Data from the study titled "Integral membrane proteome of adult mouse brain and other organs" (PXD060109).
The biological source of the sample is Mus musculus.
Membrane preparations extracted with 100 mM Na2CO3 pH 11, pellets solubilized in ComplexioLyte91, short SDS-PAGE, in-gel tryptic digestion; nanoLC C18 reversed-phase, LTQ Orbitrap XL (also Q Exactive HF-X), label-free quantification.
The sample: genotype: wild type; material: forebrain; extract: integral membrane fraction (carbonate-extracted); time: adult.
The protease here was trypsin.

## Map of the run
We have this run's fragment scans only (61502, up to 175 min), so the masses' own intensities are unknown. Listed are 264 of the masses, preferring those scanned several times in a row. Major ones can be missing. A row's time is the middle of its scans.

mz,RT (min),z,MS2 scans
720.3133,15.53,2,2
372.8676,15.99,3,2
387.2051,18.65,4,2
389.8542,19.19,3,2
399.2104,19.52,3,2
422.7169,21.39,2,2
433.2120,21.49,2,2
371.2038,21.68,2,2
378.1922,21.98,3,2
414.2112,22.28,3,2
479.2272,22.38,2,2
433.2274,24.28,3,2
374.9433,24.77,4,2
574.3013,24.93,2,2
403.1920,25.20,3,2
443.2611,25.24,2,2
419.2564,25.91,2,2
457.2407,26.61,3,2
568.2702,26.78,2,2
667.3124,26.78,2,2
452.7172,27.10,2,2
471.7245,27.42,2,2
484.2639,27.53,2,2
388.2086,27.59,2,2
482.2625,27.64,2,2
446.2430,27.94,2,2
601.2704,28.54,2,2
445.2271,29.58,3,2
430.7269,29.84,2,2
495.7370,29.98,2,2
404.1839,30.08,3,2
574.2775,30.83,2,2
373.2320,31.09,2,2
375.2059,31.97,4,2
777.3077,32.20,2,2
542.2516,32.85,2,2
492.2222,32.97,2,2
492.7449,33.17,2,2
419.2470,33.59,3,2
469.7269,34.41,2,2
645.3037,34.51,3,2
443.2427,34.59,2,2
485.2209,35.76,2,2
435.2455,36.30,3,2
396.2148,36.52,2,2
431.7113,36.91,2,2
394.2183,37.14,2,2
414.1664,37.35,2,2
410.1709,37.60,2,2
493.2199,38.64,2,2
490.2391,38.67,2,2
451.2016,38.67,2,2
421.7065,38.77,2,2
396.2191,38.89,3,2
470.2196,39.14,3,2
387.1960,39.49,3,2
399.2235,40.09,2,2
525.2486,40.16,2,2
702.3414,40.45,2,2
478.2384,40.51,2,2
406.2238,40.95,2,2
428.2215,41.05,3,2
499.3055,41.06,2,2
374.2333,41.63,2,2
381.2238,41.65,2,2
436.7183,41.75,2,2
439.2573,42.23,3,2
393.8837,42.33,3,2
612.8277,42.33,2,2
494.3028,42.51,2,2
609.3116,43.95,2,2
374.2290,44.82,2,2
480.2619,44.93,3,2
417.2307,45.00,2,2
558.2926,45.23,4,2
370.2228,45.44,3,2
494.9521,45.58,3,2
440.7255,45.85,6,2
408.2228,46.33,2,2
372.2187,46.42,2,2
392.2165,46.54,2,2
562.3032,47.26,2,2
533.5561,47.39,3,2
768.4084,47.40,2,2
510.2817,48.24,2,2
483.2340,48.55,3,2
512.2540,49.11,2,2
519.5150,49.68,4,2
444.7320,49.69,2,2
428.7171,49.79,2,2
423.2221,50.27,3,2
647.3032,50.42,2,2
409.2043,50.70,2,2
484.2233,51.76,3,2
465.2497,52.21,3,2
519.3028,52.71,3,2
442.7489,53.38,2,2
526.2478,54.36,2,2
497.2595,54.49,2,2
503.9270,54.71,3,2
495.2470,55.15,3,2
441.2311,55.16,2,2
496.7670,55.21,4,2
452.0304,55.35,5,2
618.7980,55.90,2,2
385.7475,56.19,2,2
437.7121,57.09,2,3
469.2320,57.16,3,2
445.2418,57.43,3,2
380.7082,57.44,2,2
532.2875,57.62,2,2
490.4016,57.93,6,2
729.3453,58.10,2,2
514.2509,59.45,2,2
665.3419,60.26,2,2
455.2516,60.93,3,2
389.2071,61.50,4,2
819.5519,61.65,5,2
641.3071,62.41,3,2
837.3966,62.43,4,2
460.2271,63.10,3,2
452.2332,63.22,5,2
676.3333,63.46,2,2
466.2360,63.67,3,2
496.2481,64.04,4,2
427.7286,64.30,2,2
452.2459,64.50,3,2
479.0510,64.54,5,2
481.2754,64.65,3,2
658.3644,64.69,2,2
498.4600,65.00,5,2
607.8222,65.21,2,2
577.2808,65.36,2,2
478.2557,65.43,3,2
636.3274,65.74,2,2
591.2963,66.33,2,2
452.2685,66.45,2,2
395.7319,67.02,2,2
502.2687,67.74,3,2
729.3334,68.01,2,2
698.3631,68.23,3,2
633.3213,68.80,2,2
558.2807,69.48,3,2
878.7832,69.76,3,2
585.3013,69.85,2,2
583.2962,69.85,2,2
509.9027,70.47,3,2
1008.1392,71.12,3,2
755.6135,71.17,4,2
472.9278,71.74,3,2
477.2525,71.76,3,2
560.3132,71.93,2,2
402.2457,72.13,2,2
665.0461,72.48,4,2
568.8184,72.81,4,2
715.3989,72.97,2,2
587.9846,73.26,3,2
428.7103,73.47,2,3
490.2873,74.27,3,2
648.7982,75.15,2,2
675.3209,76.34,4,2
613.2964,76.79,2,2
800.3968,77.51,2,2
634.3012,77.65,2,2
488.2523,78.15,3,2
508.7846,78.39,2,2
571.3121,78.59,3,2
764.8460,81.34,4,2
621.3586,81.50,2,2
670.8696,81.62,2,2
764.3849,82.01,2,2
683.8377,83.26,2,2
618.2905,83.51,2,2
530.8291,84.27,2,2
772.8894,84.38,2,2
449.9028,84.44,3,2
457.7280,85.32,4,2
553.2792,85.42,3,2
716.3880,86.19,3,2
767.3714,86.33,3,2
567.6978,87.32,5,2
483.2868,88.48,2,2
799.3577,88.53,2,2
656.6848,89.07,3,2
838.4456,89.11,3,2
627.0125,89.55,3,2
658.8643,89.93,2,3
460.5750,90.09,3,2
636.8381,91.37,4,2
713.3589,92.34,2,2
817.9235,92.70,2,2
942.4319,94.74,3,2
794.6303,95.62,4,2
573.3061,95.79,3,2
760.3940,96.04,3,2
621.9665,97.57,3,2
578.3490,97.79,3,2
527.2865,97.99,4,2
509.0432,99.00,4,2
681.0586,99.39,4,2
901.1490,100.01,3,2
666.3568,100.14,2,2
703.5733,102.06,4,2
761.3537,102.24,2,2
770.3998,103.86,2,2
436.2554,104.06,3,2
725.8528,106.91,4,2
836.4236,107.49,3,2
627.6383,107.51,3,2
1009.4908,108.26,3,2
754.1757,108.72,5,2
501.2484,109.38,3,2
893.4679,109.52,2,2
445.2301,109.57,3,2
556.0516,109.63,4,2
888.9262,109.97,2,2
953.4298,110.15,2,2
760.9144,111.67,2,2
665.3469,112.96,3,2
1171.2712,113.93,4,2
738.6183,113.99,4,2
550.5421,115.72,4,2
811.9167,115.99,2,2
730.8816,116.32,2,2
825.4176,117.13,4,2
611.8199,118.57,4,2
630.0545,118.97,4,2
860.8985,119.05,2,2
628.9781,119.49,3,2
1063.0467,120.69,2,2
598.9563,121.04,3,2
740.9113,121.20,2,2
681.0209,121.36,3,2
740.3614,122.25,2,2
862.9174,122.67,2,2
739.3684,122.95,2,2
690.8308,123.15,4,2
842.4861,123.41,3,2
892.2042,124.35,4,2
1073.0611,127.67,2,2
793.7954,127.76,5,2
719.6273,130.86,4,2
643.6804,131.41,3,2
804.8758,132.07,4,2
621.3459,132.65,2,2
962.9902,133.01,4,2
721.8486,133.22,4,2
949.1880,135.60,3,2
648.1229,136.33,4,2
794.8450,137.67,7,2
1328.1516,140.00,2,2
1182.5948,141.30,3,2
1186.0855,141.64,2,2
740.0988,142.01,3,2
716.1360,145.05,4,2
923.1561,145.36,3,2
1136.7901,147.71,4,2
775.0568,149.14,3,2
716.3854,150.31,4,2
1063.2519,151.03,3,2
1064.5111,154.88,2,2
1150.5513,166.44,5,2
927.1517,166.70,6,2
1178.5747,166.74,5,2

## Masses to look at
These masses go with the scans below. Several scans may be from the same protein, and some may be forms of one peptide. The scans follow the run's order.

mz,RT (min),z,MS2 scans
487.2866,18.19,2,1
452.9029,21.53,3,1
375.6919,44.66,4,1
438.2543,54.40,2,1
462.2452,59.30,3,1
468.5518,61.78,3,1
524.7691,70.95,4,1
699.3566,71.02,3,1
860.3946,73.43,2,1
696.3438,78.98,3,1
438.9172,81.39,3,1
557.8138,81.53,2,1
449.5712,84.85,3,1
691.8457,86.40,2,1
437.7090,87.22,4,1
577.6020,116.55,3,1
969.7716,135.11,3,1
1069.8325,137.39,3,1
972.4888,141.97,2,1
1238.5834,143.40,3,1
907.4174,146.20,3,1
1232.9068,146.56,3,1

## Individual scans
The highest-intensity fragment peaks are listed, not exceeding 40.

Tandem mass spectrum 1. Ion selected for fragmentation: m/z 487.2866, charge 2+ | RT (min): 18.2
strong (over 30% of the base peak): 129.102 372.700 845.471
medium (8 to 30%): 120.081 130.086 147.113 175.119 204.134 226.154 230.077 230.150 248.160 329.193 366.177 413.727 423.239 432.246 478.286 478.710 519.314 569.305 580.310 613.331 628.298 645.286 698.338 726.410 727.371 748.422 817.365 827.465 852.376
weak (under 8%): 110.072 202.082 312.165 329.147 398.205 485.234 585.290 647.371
Candidate sequences:
- KPTQASITK, firm
Source protein: Syntaxin-binding protein 6 (Stxbp6, Q8R3T5)
Fragment ions: 129.102 [y1-H2O] | 130.086 [y1-NH3] | 147.113 [y1] | 226.154 [b2] | 230.150 [y2-H2O] | 248.160 [y2] | 398.205 [int PTQA] | 423.239 [y8++] | 478.286 [parent-H2O++] | 485.234 [int PTQAS] | 519.314 [y5] | 613.331 [b6] | 647.371 [y6] | 726.410 [b7] | 748.422 [y7] | 827.465 [b8] | 845.471 [y8]

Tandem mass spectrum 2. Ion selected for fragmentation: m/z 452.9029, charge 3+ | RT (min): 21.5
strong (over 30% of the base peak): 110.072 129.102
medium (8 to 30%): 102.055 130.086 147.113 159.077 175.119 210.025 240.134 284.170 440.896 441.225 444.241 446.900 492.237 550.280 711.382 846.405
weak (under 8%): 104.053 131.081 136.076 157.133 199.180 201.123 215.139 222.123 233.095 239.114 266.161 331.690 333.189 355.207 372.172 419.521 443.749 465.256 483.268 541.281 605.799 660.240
Candidate sequences:
- EKMEKDIQAHK, firm
Source protein: Disks large homolog 4 (Dlg4, Q62108)
Fragment ions: 102.055 [a1] | 104.053 [M immonium] | 110.072 [H immonium] | 129.102 [y1-H2O] | 130.086 [y1-NH3] | 147.113 [y1] | 240.134 [b2-H2O] | 266.161 [y2-H2O] | 284.170 [y2] | 355.207 [y3] | 372.172 [b6-H2O++] | 446.900 [parent-H2O+++] | 465.256 [y4-H2O] | 483.268 [y4] | 541.281 [y9-H2O++] | 550.280 [y9++] | 605.799 [b10++] | 711.382 [y6]

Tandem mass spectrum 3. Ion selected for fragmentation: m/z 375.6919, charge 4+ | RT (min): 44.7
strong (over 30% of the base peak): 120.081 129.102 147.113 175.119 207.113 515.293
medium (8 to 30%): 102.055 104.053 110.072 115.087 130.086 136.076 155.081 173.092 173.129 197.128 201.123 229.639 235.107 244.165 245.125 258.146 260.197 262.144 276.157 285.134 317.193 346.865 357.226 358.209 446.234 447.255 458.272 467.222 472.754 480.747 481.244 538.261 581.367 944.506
Candidate sequences:
- AAEFHPGLTEGKDK, good
Source protein: Microtubule-associated protein (Map4, E9PZ43)
Fragment ions: 102.055 [E immonium] | 110.072 [H immonium] | 115.087 [a2] | 120.081 [F immonium] | 129.102 [y1-H2O] | 130.086 [y1-NH3] | 147.113 [y1] | 262.144 [y2] | 447.255 [y4] | 472.754 [y9++] | 944.506 [y9]

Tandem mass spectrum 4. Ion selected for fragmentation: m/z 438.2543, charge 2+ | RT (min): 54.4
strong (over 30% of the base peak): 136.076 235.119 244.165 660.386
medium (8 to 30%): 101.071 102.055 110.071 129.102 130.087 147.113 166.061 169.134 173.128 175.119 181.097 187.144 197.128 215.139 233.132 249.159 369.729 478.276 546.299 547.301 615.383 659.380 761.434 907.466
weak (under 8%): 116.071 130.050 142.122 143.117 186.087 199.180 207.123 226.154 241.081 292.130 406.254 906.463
Candidate sequences:
- M(+15.99)LGAIQVK, good
Source protein: a variant or close relative of Syntaxin-binding protein 6 (Stxbp6, Q8R3T5)
Fragment ions: 101.071 [Q immonium] | 129.102 [y1-H2O] | 130.087 [y1-NH3] | 147.113 [y1] | 197.128 [b2-CH4SO] | 233.132 [a2] | 244.165 [y4++] | 406.254 [parent-CH4SO++] | 615.383 [y6]

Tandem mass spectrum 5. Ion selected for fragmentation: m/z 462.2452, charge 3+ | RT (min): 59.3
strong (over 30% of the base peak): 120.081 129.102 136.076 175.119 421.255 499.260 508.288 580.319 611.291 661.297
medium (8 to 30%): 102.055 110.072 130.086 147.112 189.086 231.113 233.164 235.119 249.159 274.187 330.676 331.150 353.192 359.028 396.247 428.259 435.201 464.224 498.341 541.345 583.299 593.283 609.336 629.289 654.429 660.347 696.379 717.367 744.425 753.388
Candidate sequences:
- VKQFEGSTSFVR, firm
Source protein: Syntaxin-binding protein 6 (Stxbp6, Q8R3T5)
Fragment ions: 102.055 [E immonium] | 120.081 [F immonium] | 175.119 [y1] | 274.187 [y2] | 421.255 [y3] | 508.288 [y4] | 609.336 [y5] | 753.388 [y7]
Looks chimeric with: INRDPHLLPGVR/3 at m/z 462.94, with 428.259 [y4] | 499.260 [b4] | 541.345 [y5] | 654.429 [y6]

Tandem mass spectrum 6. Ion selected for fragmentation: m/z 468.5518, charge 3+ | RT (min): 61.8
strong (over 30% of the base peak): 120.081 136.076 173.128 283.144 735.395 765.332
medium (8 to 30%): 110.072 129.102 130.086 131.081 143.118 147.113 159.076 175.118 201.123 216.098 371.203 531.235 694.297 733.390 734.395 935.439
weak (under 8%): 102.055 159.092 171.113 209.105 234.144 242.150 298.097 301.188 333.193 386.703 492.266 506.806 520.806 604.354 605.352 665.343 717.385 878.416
Candidate sequences:
- FYSAGLAYC(+57.02)HSK, firm
Source protein: Retinol dehydrogenase 11 (Rdh11, Q9QYF1)
Fragment ions: 110.072 [H immonium] | 120.081 [F immonium] | 129.102 [y1-H2O] | 130.086 [y1-NH3] | 131.081 [int SA-CO] | 136.076 [Y immonium] | 143.118 [int GL-CO] | 147.113 [y1] | 159.076 [int SA] | 171.113 [int GL] | 216.098 [int SAG] | 234.144 [y2] | 242.150 [int AGL] | 283.144 [a2] | 298.097 [int C(+57.02)H] | 371.203 [y3] | 531.235 [y4] | 694.297 [y5] | 765.332 [y6] | 878.416 [y7] | 935.439 [y8]

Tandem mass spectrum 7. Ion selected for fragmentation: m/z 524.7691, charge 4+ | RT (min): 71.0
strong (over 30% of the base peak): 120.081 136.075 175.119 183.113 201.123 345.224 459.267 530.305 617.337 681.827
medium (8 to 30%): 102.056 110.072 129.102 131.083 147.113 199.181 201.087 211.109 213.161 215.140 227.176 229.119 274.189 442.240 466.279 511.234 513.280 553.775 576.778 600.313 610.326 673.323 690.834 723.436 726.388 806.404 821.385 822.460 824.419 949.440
Candidate sequences:
- EVAEQGKHC(+57.02)ILDVSANAVR, firm
Source protein: Disks large homolog 4 (Dlg4, Q62108)
Fragment ions: 102.056 [a1] | 110.072 [H immonium] | 175.119 [y1] | 199.181 [int IL-CO] | 201.087 [int AE] | 201.123 [a2] | 211.109 [b2-H2O] | 227.176 [int IL] | 229.119 [b2] | 274.189 [y2] | 345.224 [y3] | 442.240 [y4-NH3] | 459.267 [y4] | 511.234 [b9-H2O++] | 513.280 [y5-NH3] | 530.305 [y5] | 576.778 [b10++] | 600.313 [y6-NH3] | 617.337 [y6] | 681.827 [b12-H2O++] | 690.834 [b12++]

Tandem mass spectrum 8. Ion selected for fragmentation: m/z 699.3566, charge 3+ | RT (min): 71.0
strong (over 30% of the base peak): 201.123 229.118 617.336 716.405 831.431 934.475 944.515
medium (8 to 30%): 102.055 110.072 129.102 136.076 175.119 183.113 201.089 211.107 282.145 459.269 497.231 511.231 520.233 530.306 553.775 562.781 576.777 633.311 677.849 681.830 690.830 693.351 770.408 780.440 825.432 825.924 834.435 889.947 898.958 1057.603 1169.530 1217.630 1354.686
Same neutral mass as scan 7, at another charge and at about the same time. The peaks in common include scan 7's b2, b10++, b12++, y1, y4, y5 and y6.
Candidate sequences:
- EVAEQGKHC(+57.02)ILDVSANAVR, firm
Source protein: Disks large homolog 4 (Dlg4, Q62108)
Fragment ions: 102.055 [a1] | 110.072 [H immonium] | 175.119 [y1] | 201.123 [a2] | 211.107 [b2-H2O] | 229.118 [b2] | 282.145 [b3-H2O] | 459.269 [y4] | 511.231 [b9-H2O++] | 520.233 [b9++] | 530.306 [y5] | 576.777 [b10++] | 617.336 [y6] | 677.849 [y12++] | 681.830 [b12-H2O++] | 690.830 [b12++] | 693.351 [parent-H2O+++] | 716.405 [y7] | 770.408 [y14++] | 825.432 [y15-H2O++] | 825.924 [y15-NH3++] | 831.431 [y8] | 834.435 [y15++] | 889.947 [y16-H2O++] | 898.958 [y16++] | 934.475 [y17++] | 944.515 [y9] | 1057.603 [y10] | 1217.630 [y11] | 1354.686 [y12]

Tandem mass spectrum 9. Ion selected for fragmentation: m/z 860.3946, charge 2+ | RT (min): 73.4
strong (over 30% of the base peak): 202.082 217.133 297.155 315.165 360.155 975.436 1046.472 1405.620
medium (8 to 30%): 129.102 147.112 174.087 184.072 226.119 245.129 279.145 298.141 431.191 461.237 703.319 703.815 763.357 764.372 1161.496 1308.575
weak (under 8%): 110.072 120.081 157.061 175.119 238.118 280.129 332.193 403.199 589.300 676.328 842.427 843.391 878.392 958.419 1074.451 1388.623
Candidate sequences:
- NSLPFDAPDSSQEGQK, firm
Source protein: Hyccin 2 (Hycc2, Q8C729)
Fragment ions: 120.081 [F immonium] | 129.102 [y1-H2O] | 147.112 [y1] | 174.087 [a2] | 184.072 [b2-H2O] | 202.082 [b2] | 217.133 [int PF-CO] | 245.129 [int PF] | 297.155 [b3-H2O] | 298.141 [b3-NH3] | 315.165 [b3] | 332.193 [y3] | 360.155 [int PFD] | 431.191 [int PFDA] | 461.237 [y4] | 589.300 [y5] | 676.328 [y6] | 703.319 [y13++] | 703.815 [y13++ isotope] | 763.357 [y7] | 878.392 [y8] | 958.419 [y9-NH3] | 975.436 [y9] | 1046.472 [y10] | 1161.496 [y11] | 1308.575 [y12] | 1405.620 [y13]

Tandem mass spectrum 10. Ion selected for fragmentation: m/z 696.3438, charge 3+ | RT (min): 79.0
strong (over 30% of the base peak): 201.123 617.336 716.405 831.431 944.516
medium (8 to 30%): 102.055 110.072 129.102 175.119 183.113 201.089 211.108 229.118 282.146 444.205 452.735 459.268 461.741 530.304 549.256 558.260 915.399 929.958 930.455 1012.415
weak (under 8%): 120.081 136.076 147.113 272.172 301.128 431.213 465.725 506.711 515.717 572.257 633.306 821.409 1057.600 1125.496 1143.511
Against scan 7, this peptide measures about 9.04 Da lighter. Shared peaks include that scan's b2, y1, y4, y5 and y6. Moved by the same mass, divided by the ion's charge: that scan's b10++ to 572.257.
Candidate sequences:
- EVAEQGKHC(+47.98)ILDVSANAVR, fair
Source protein: Disks large homolog 4 (Dlg4, Q62108), if the peptide is right
Fragment ions: 102.055 [a1] | 110.072 [H immonium] | 175.119 [y1] | 201.123 [a2] | 211.108 [b2-H2O] | 229.118 [b2] | 282.146 [b3-H2O] | 431.213 [b8-H2O++] | 459.268 [y4] | 506.711 [b9-H2O++] | 515.717 [b9++] | 530.304 [y5] | 572.257 [b10++] | 617.336 [y6] | 716.405 [y7] | 821.409 [y15-NH3++] | 831.431 [y8] | 929.958 [y17++] | 930.455 [y17++ isotope] | 944.516 [y9] | 1012.415 [b9-H2O] | 1057.600 [y10] | 1125.496 [b10-H2O] | 1143.511 [b10]

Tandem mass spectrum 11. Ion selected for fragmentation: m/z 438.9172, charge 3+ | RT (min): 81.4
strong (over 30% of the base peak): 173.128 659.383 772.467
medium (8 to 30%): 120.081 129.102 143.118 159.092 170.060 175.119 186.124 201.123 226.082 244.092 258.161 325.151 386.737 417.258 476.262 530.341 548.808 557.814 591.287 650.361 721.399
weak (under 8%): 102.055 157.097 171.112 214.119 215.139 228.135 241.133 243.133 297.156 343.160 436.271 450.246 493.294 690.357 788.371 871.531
Candidate sequences:
- SLENVLEINKR, firm
Source protein: Disks large homolog 4 (Dlg4, Q62108)
Fragment ions: 102.055 [E immonium] | 173.128 [a2] | 175.119 [y1] | 186.124 [int NV-CO] | 201.123 [b2] | 214.119 [int NV] | 215.139 [int LE-CO] | 226.082 [int EN-H2O] | 243.133 [int LE] | 244.092 [int EN] | 325.151 [int ENV-H2O] | 343.160 [int ENV] | 386.737 [y6++] | 417.258 [y3] | 436.271 [y7++] | 493.294 [y8++] | 530.341 [y4] | 548.808 [y9-H2O++] | 557.814 [y9++] | 659.383 [y5] | 772.467 [y6] | 871.531 [y7]
Looks chimeric with: GVASLFAGR/2 at m/z 439.25, with 157.097 [b2] | 228.135 [b3] | 450.246 [y4] | 650.361 [y6] | 721.399 [y7]

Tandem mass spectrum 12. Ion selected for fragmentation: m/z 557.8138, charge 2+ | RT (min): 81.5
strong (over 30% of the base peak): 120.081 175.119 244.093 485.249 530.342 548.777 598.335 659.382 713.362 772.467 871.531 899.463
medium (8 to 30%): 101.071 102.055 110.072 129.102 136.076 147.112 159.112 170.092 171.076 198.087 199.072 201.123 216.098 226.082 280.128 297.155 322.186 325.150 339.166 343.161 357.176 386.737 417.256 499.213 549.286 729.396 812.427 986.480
Relative to scan 11, this peptide measures about 200.12 Da lighter. The peaks in common include that scan's y1, y3, y4, y5, y6, y6++ and y7.
Candidate sequences:
- ENVLEINKR, firm
Source protein: Disks large homolog 4 (Dlg4, Q62108)
Fragment ions: 102.055 [a1] | 175.119 [y1] | 216.098 [a2] | 226.082 [b2-H2O] | 244.093 [b2] | 325.150 [b3-H2O] | 339.166 [int EIN-H2O] | 343.161 [b3] | 357.176 [int EIN] | 386.737 [y6++] | 417.256 [y3] | 530.342 [y4] | 659.382 [y5] | 772.467 [y6] | 871.531 [y7]

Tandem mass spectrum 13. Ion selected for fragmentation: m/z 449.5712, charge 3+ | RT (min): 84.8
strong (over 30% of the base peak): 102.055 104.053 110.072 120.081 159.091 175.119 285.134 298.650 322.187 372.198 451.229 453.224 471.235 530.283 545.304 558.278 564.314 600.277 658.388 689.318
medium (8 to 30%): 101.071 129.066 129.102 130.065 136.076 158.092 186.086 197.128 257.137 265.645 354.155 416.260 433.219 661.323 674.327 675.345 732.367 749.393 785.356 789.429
Candidate sequences:
- RSQWMLEQLR, firm
Source protein: Syntaxin-binding protein 6 (Stxbp6, Q8R3T5)
Fragment ions: 101.071 [Q immonium] | 102.055 [E immonium] | 104.053 [M immonium] | 158.092 [y1-NH3] | 159.091 [W immonium] | 175.119 [y1] | 372.198 [b3] | 416.260 [y3] | 530.283 [a4] | 545.304 [y4] | 558.278 [b4] | 658.388 [y5] | 661.323 [a5] | 689.318 [b5] | 789.429 [y6]
Looks chimeric with: HFSVEGQLEFR/3 at m/z 450.23, with 285.134 [b2] | 322.187 [y2] | 451.229 [y3] | 471.235 [b4] | 564.314 [y4] | 600.277 [b5] | 749.393 [y6] | 785.356 [b7]

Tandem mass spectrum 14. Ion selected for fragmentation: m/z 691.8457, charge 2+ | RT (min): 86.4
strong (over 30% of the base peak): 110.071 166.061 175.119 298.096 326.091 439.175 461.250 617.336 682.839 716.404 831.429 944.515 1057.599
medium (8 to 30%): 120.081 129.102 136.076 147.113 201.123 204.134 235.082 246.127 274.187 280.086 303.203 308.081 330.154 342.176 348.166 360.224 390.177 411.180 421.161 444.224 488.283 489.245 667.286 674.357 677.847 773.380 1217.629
Relative to scan 7, the neutral mass is about 713.37 Da lighter. The peaks in common include that scan's y1, y2 and y6.
Candidate sequences:
- (+27.99)-HC(+57.02)ILDVSANAVR, good
Source protein: Disks large homolog 4 (Dlg4, Q62108)
Fragment ions: 110.071 [H immonium] | 166.061 [b1] | 175.119 [y1] | 274.187 [y2] | 298.096 [a2] | 308.081 [b2-H2O] | 326.091 [b2] | 411.180 [a3] | 421.161 [b3-H2O] | 439.175 [b3] | 617.336 [y6] | 667.286 [b5] | 682.839 [parent-H2O++] | 716.404 [y7] | 831.429 [y8] | 944.515 [y9] | 1057.599 [y10] | 1217.629 [y11]

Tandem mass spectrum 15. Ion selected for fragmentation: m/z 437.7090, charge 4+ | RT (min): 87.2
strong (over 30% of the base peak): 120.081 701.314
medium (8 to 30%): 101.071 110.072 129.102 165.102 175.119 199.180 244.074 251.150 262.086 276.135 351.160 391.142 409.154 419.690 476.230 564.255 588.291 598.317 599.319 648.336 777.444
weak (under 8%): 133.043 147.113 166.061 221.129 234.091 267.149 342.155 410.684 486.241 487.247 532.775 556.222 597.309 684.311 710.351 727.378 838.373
Candidate sequences:
- C(+57.02)TFFQILHHTC(+57.02)QR, firm
Source protein: Syntaxin-binding protein 6 (Stxbp6, Q8R3T5)
Fragment ions: 101.071 [Q immonium] | 110.072 [H immonium] | 120.081 [F immonium] | 133.043 [a1] | 175.119 [y1] | 234.091 [a2] | 244.074 [b2-H2O] | 251.150 [int LH] | 262.086 [b2] | 276.135 [int FQ] | 342.155 [y5-H2O++] | 351.160 [y5++] | 391.142 [b3-H2O] | 409.154 [b3] | 410.684 [y6-H2O++] | 419.690 [y6++] | 476.230 [y7++] | 532.775 [y8++] | 556.222 [b4] | 564.255 [y4] | 588.291 [y9-NH3++] | 701.314 [y5] | 838.373 [y6]

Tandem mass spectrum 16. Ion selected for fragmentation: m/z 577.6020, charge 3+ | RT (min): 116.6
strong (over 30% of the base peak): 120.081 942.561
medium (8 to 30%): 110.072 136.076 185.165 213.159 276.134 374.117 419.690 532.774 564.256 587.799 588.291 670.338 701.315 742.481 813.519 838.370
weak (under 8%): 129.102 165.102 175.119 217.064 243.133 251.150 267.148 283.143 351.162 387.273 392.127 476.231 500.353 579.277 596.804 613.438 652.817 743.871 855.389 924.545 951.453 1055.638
Compared with scan 15, this peptide measures about 17.02 Da lighter. Recurring here: that scan's y1, y4, y5, y5++, y6, y6++, y7++ and y8++. Moved by the same mass: scan 15's b3 to 392.127.
Candidate sequences:
- C(+39.99)TFFQILHHTC(+57.02)QR, fair
Source protein: Syntaxin-binding protein 6 (Stxbp6, Q8R3T5), if the peptide is right
Fragment ions: 110.072 [H immonium] | 120.081 [F immonium] | 175.119 [y1] | 217.064 [a2] | 251.150 [int LH] | 276.134 [int FQ] | 351.162 [y5++] | 374.117 [b3-H2O] | 392.127 [b3] | 419.690 [y6++] | 476.231 [y7++] | 532.774 [y8++] | 564.256 [y4] | 587.799 [y9-H2O++] | 588.291 [y9-NH3++] | 596.804 [y9++] | 670.338 [y10++] | 701.315 [y5] | 743.871 [y11++] | 838.370 [y6] | 951.453 [y7]

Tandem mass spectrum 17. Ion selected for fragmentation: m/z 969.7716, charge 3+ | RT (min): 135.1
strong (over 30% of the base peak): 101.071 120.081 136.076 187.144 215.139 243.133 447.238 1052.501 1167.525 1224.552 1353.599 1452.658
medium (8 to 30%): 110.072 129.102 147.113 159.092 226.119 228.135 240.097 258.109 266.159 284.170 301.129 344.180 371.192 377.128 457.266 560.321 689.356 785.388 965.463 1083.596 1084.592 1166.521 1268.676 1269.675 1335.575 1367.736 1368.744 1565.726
Candidate sequences:
- LEQEFTEC(+57.02)FSAIVEGDSFEEIYHK, firm
Source protein: Disks large homolog 4 (Dlg4, Q62108)
Fragment ions: 101.071 [Q immonium] | 110.072 [H immonium] | 120.081 [F immonium] | 129.102 [y1-H2O] | 136.076 [Y immonium] | 147.113 [y1] | 215.139 [a2] | 240.097 [int EQ-H2O] | 243.133 [b2] | 258.109 [int EQ] | 266.159 [y2-H2O] | 284.170 [y2] | 301.129 [int YH] | 371.192 [b3] | 447.238 [y3] | 560.321 [y4] | 689.356 [y5] | 965.463 [y7] | 1052.501 [y8] | 1167.525 [y9] | 1224.552 [y10] | 1335.575 [y11-H2O] | 1353.599 [y11] | 1452.658 [y12] | 1565.726 [y13]

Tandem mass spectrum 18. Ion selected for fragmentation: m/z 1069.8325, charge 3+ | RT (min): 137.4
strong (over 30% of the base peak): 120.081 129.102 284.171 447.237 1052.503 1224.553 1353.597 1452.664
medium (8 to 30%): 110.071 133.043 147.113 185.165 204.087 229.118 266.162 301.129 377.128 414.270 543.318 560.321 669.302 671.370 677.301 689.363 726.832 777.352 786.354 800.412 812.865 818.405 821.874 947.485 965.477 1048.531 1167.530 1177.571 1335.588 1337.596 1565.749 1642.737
Compared with scan 17, this peptide measures about 300.18 Da heavier. The peaks in common include that scan's y5, y7, y8, y9, y10, y11, y12 and y13. Moved by the same mass: scan 17's b2 to 543.318 (b5 here), b3 to 671.370 (b6 here).
Candidate sequences:
- ATKLEQEFTEC(+57.02)FSAIVEGDSFEEIYHK, firm
Source protein: Disks large homolog 4 (Dlg4, Q62108)
Fragment ions: 110.071 [H immonium] | 120.081 [F immonium] | 129.102 [y1-H2O] | 133.043 [C(cam) immonium] | 147.113 [y1] | 229.118 [int VE] | 266.162 [y2-H2O] | 284.171 [y2] | 301.129 [int YH] | 414.270 [b4] | 447.237 [y3] | 543.318 [b5] | 560.321 [y4] | 669.302 [b11++] | 671.370 [b6] | 677.301 [y11++] | 689.363 [y5] | 726.832 [y12++] | 777.352 [b13-H2O++] | 786.354 [b13++] | 800.412 [b7] | 812.865 [b14-H2O++] | 818.405 [y6] | 821.874 [b14++] | 947.485 [b8] | 965.477 [y7] | 1048.531 [b9] | 1052.503 [y8] | 1167.530 [y9] | 1177.571 [b10] | 1224.553 [y10] | 1335.588 [y11-H2O] | 1337.596 [b11] | 1353.597 [y11] | 1452.664 [y12] | 1565.749 [y13] | 1642.737 [b14]

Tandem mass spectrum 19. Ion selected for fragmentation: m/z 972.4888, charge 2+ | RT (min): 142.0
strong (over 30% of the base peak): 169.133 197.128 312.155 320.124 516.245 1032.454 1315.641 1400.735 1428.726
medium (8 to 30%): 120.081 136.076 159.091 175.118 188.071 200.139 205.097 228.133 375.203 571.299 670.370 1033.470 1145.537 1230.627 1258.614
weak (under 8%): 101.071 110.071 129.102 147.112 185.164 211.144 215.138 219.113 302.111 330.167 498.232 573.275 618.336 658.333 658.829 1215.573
Candidate sequences:
- RLWDVSC(+57.02)DLLGLPVDW, firm
Source protein: Retinol dehydrogenase 11 (Rdh11, Q9QYF1)
Fragment ions: 159.091 [W immonium] | 169.133 [int PV-CO] | 197.128 [int PV] | 205.097 [y1] | 211.144 [int LP] | 302.111 [y2-H2O] | 312.155 [int PVD] | 320.124 [y2] | 498.232 [y4-H2O] | 516.245 [y4] | 571.299 [b4] | 573.275 [b9++] | 658.333 [b11++] | 658.829 [b11++ isotope] | 670.370 [b5] | 1032.454 [b8] | 1145.537 [b9] | 1230.627 [a10] | 1258.614 [b10] | 1315.641 [b11] | 1400.735 [a12] | 1428.726 [b12]

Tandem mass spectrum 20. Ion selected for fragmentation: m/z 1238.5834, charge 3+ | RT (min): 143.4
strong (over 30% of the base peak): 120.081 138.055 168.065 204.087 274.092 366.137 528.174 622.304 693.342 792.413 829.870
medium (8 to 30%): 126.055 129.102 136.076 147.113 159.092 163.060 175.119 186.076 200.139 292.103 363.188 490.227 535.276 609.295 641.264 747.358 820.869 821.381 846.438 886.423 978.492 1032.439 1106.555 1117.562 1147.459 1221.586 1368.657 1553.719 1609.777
Candidate sequences:
- QVNGIDPNRDSAEFDLLFENAFDQWVASTASEK, good
Source protein: Syntaxin-binding protein 6 (Stxbp6, Q8R3T5)
Fragment ions: 120.081 [F immonium] | 129.102 [y1-H2O] | 147.113 [y1] | 159.092 [W immonium] | 200.139 [a2] | 363.188 [y3] | 535.276 [y5] | 609.295 [b6-H2O] | 622.304 [y6] | 693.342 [y7] | 792.413 [y8] | 820.869 [b15-H2O++] | 821.381 [b8-NH3] | 829.870 [b15++] | 886.423 [b16++] | 978.492 [y9] | 1106.555 [y10] | 1221.586 [y11] | 1368.657 [y12] | 1553.719 [y14]

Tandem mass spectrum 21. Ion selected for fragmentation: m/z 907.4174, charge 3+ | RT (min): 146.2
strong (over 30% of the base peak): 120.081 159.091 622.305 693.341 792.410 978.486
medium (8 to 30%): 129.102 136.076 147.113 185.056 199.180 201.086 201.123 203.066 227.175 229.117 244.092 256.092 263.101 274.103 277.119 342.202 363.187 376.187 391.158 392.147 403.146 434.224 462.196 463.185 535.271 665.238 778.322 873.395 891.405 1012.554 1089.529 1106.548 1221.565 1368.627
Compared with scan 20, this peptide measures about 993.50 Da lighter. Shared peaks include that scan's y5, y6, y7, y8, y9, y10, y11 and y12.
Candidate sequences:
- DSAEFDLLFENAFDQWVASTASEK, firm
Source protein: Syntaxin-binding protein 6 (Stxbp6, Q8R3T5)
Fragment ions: 120.081 [F immonium] | 129.102 [y1-H2O] | 147.113 [y1] | 159.091 [W immonium] | 185.056 [b2-H2O] | 199.180 [int LL-CO] | 201.086 [int AE] | 201.123 [int DL-CO] | 203.066 [b2] | 227.175 [int LL] | 229.117 [int DL] | 244.092 [int EN] | 256.092 [b3-H2O] | 263.101 [int FD] | 274.103 [b3] | 277.119 [int EF] | 342.202 [int DLL] | 363.187 [y3] | 376.187 [int FDL] | 391.158 [int FEN] | 392.147 [int EFD] | 403.146 [b4] | 434.224 [y4] | 462.196 [int FENA] | 463.185 [int AEFD] | 535.271 [y5] | 622.305 [y6] | 665.238 [b6] | 693.341 [y7] | 778.322 [b7] | 792.410 [y8] | 873.395 [b8-H2O] | 891.405 [b8] | 978.486 [y9] | 1089.529 [y10-NH3] | 1106.548 [y10] | 1221.565 [y11] | 1368.627 [y12]

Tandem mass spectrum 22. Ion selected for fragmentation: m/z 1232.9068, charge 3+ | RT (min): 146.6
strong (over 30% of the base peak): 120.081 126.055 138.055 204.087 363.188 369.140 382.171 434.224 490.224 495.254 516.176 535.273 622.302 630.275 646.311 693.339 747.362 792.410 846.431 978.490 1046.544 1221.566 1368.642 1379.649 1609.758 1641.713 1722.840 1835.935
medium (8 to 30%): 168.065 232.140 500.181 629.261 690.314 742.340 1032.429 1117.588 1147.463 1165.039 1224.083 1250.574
Against scan 20, the neutral mass is about 17.03 Da lighter. Shared peaks include scan 20's y3, y5, y6, y7, y8, y9, y11 and y12.
Candidate sequences:
- (-17.03)-QVNGIDPNRDSAEFDLLFENAFDQWVASTASEK, good
Source protein: Syntaxin-binding protein 6 (Stxbp6, Q8R3T5)
Fragment ions: 120.081 [F immonium] | 363.188 [y3] | 382.171 [b4] | 434.224 [y4] | 495.254 [b5] | 535.273 [y5] | 622.302 [y6] | 690.314 [b13++] | 693.339 [y7] | 792.410 [y8] | 978.490 [y9] | 1165.039 [b21++] | 1221.566 [y11] | 1224.083 [y21++] | 1250.574 [b12] | 1368.642 [y12] | 1641.713 [b15]
Looks chimeric with: QAADMILLDDNFASIVTGVEEGR/2 at m/z 1232.60, with 232.140 [y2] | 490.224 [y4] | 646.311 [y6] | 747.362 [y7] | 846.431 [y8] | 1046.544 [y10] | 1117.588 [y11]

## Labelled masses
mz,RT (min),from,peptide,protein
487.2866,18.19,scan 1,KPTQASITK,Stxbp6
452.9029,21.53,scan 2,EKMEKDIQAHK,Dlg4
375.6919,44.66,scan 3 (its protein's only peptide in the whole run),AAEFHPGLTEGKDK,Map4 (rests on one peptide)
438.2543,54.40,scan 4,M(+15.99)LGAIQVK,a variant or close relative of Stxbp6
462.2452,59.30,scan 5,VKQFEGSTSFVR,Stxbp6
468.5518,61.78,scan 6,FYSAGLAYC(+57.02)HSK,Rdh11
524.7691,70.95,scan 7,EVAEQGKHC(+57.02)ILDVSANAVR,Dlg4
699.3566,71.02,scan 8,EVAEQGKHC(+57.02)ILDVSANAVR,Dlg4
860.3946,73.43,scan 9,NSLPFDAPDSSQEGQK,Hycc2
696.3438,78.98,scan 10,EVAEQGKHC(+47.98)ILDVSANAVR (uncertain),"Dlg4, if the peptide is right"
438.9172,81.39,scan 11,SLENVLEINKR,Dlg4
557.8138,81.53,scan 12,ENVLEINKR,Dlg4
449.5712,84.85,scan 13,RSQWMLEQLR,Stxbp6
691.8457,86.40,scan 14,(+27.99)-HC(+57.02)ILDVSANAVR,Dlg4
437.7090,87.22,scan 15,C(+57.02)TFFQILHHTC(+57.02)QR,Stxbp6
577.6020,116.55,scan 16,C(+39.99)TFFQILHHTC(+57.02)QR (uncertain),"Stxbp6, if the peptide is right"
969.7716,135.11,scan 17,LEQEFTEC(+57.02)FSAIVEGDSFEEIYHK,Dlg4
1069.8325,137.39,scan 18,ATKLEQEFTEC(+57.02)FSAIVEGDSFEEIYHK,Dlg4
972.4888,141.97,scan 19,RLWDVSC(+57.02)DLLGLPVDW,Rdh11
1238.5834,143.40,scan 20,QVNGIDPNRDSAEFDLLFENAFDQWVASTASEK,Stxbp6
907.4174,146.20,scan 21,DSAEFDLLFENAFDQWVASTASEK,Stxbp6
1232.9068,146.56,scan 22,(-17.03)-QVNGIDPNRDSAEFDLLFENAFDQWVASTASEK,Stxbp6

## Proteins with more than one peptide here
- Scans 1, 4, 5, 13, 15, 20, 21 and 22: 7 peptides of Syntaxin-binding protein 6 (Stxbp6, Q8R3T5) or of its close relatives. Scan 16 may belong here too.
- Scans 2, 7, 8, 11, 12, 14, 17 and 18: 7 peptides of Disks large homolog 4 (Dlg4, Q62108). These scans cover residues 587-597, 618-636, 654-664 and 677-703 of its 724 residues. Scan 10 may belong here too.
- Scans 6 and 19: 2 peptides of Retinol dehydrogenase 11 (Rdh11, Q9QYF1). These scans cover residues 192-203 and 301-316 of its 316 residues.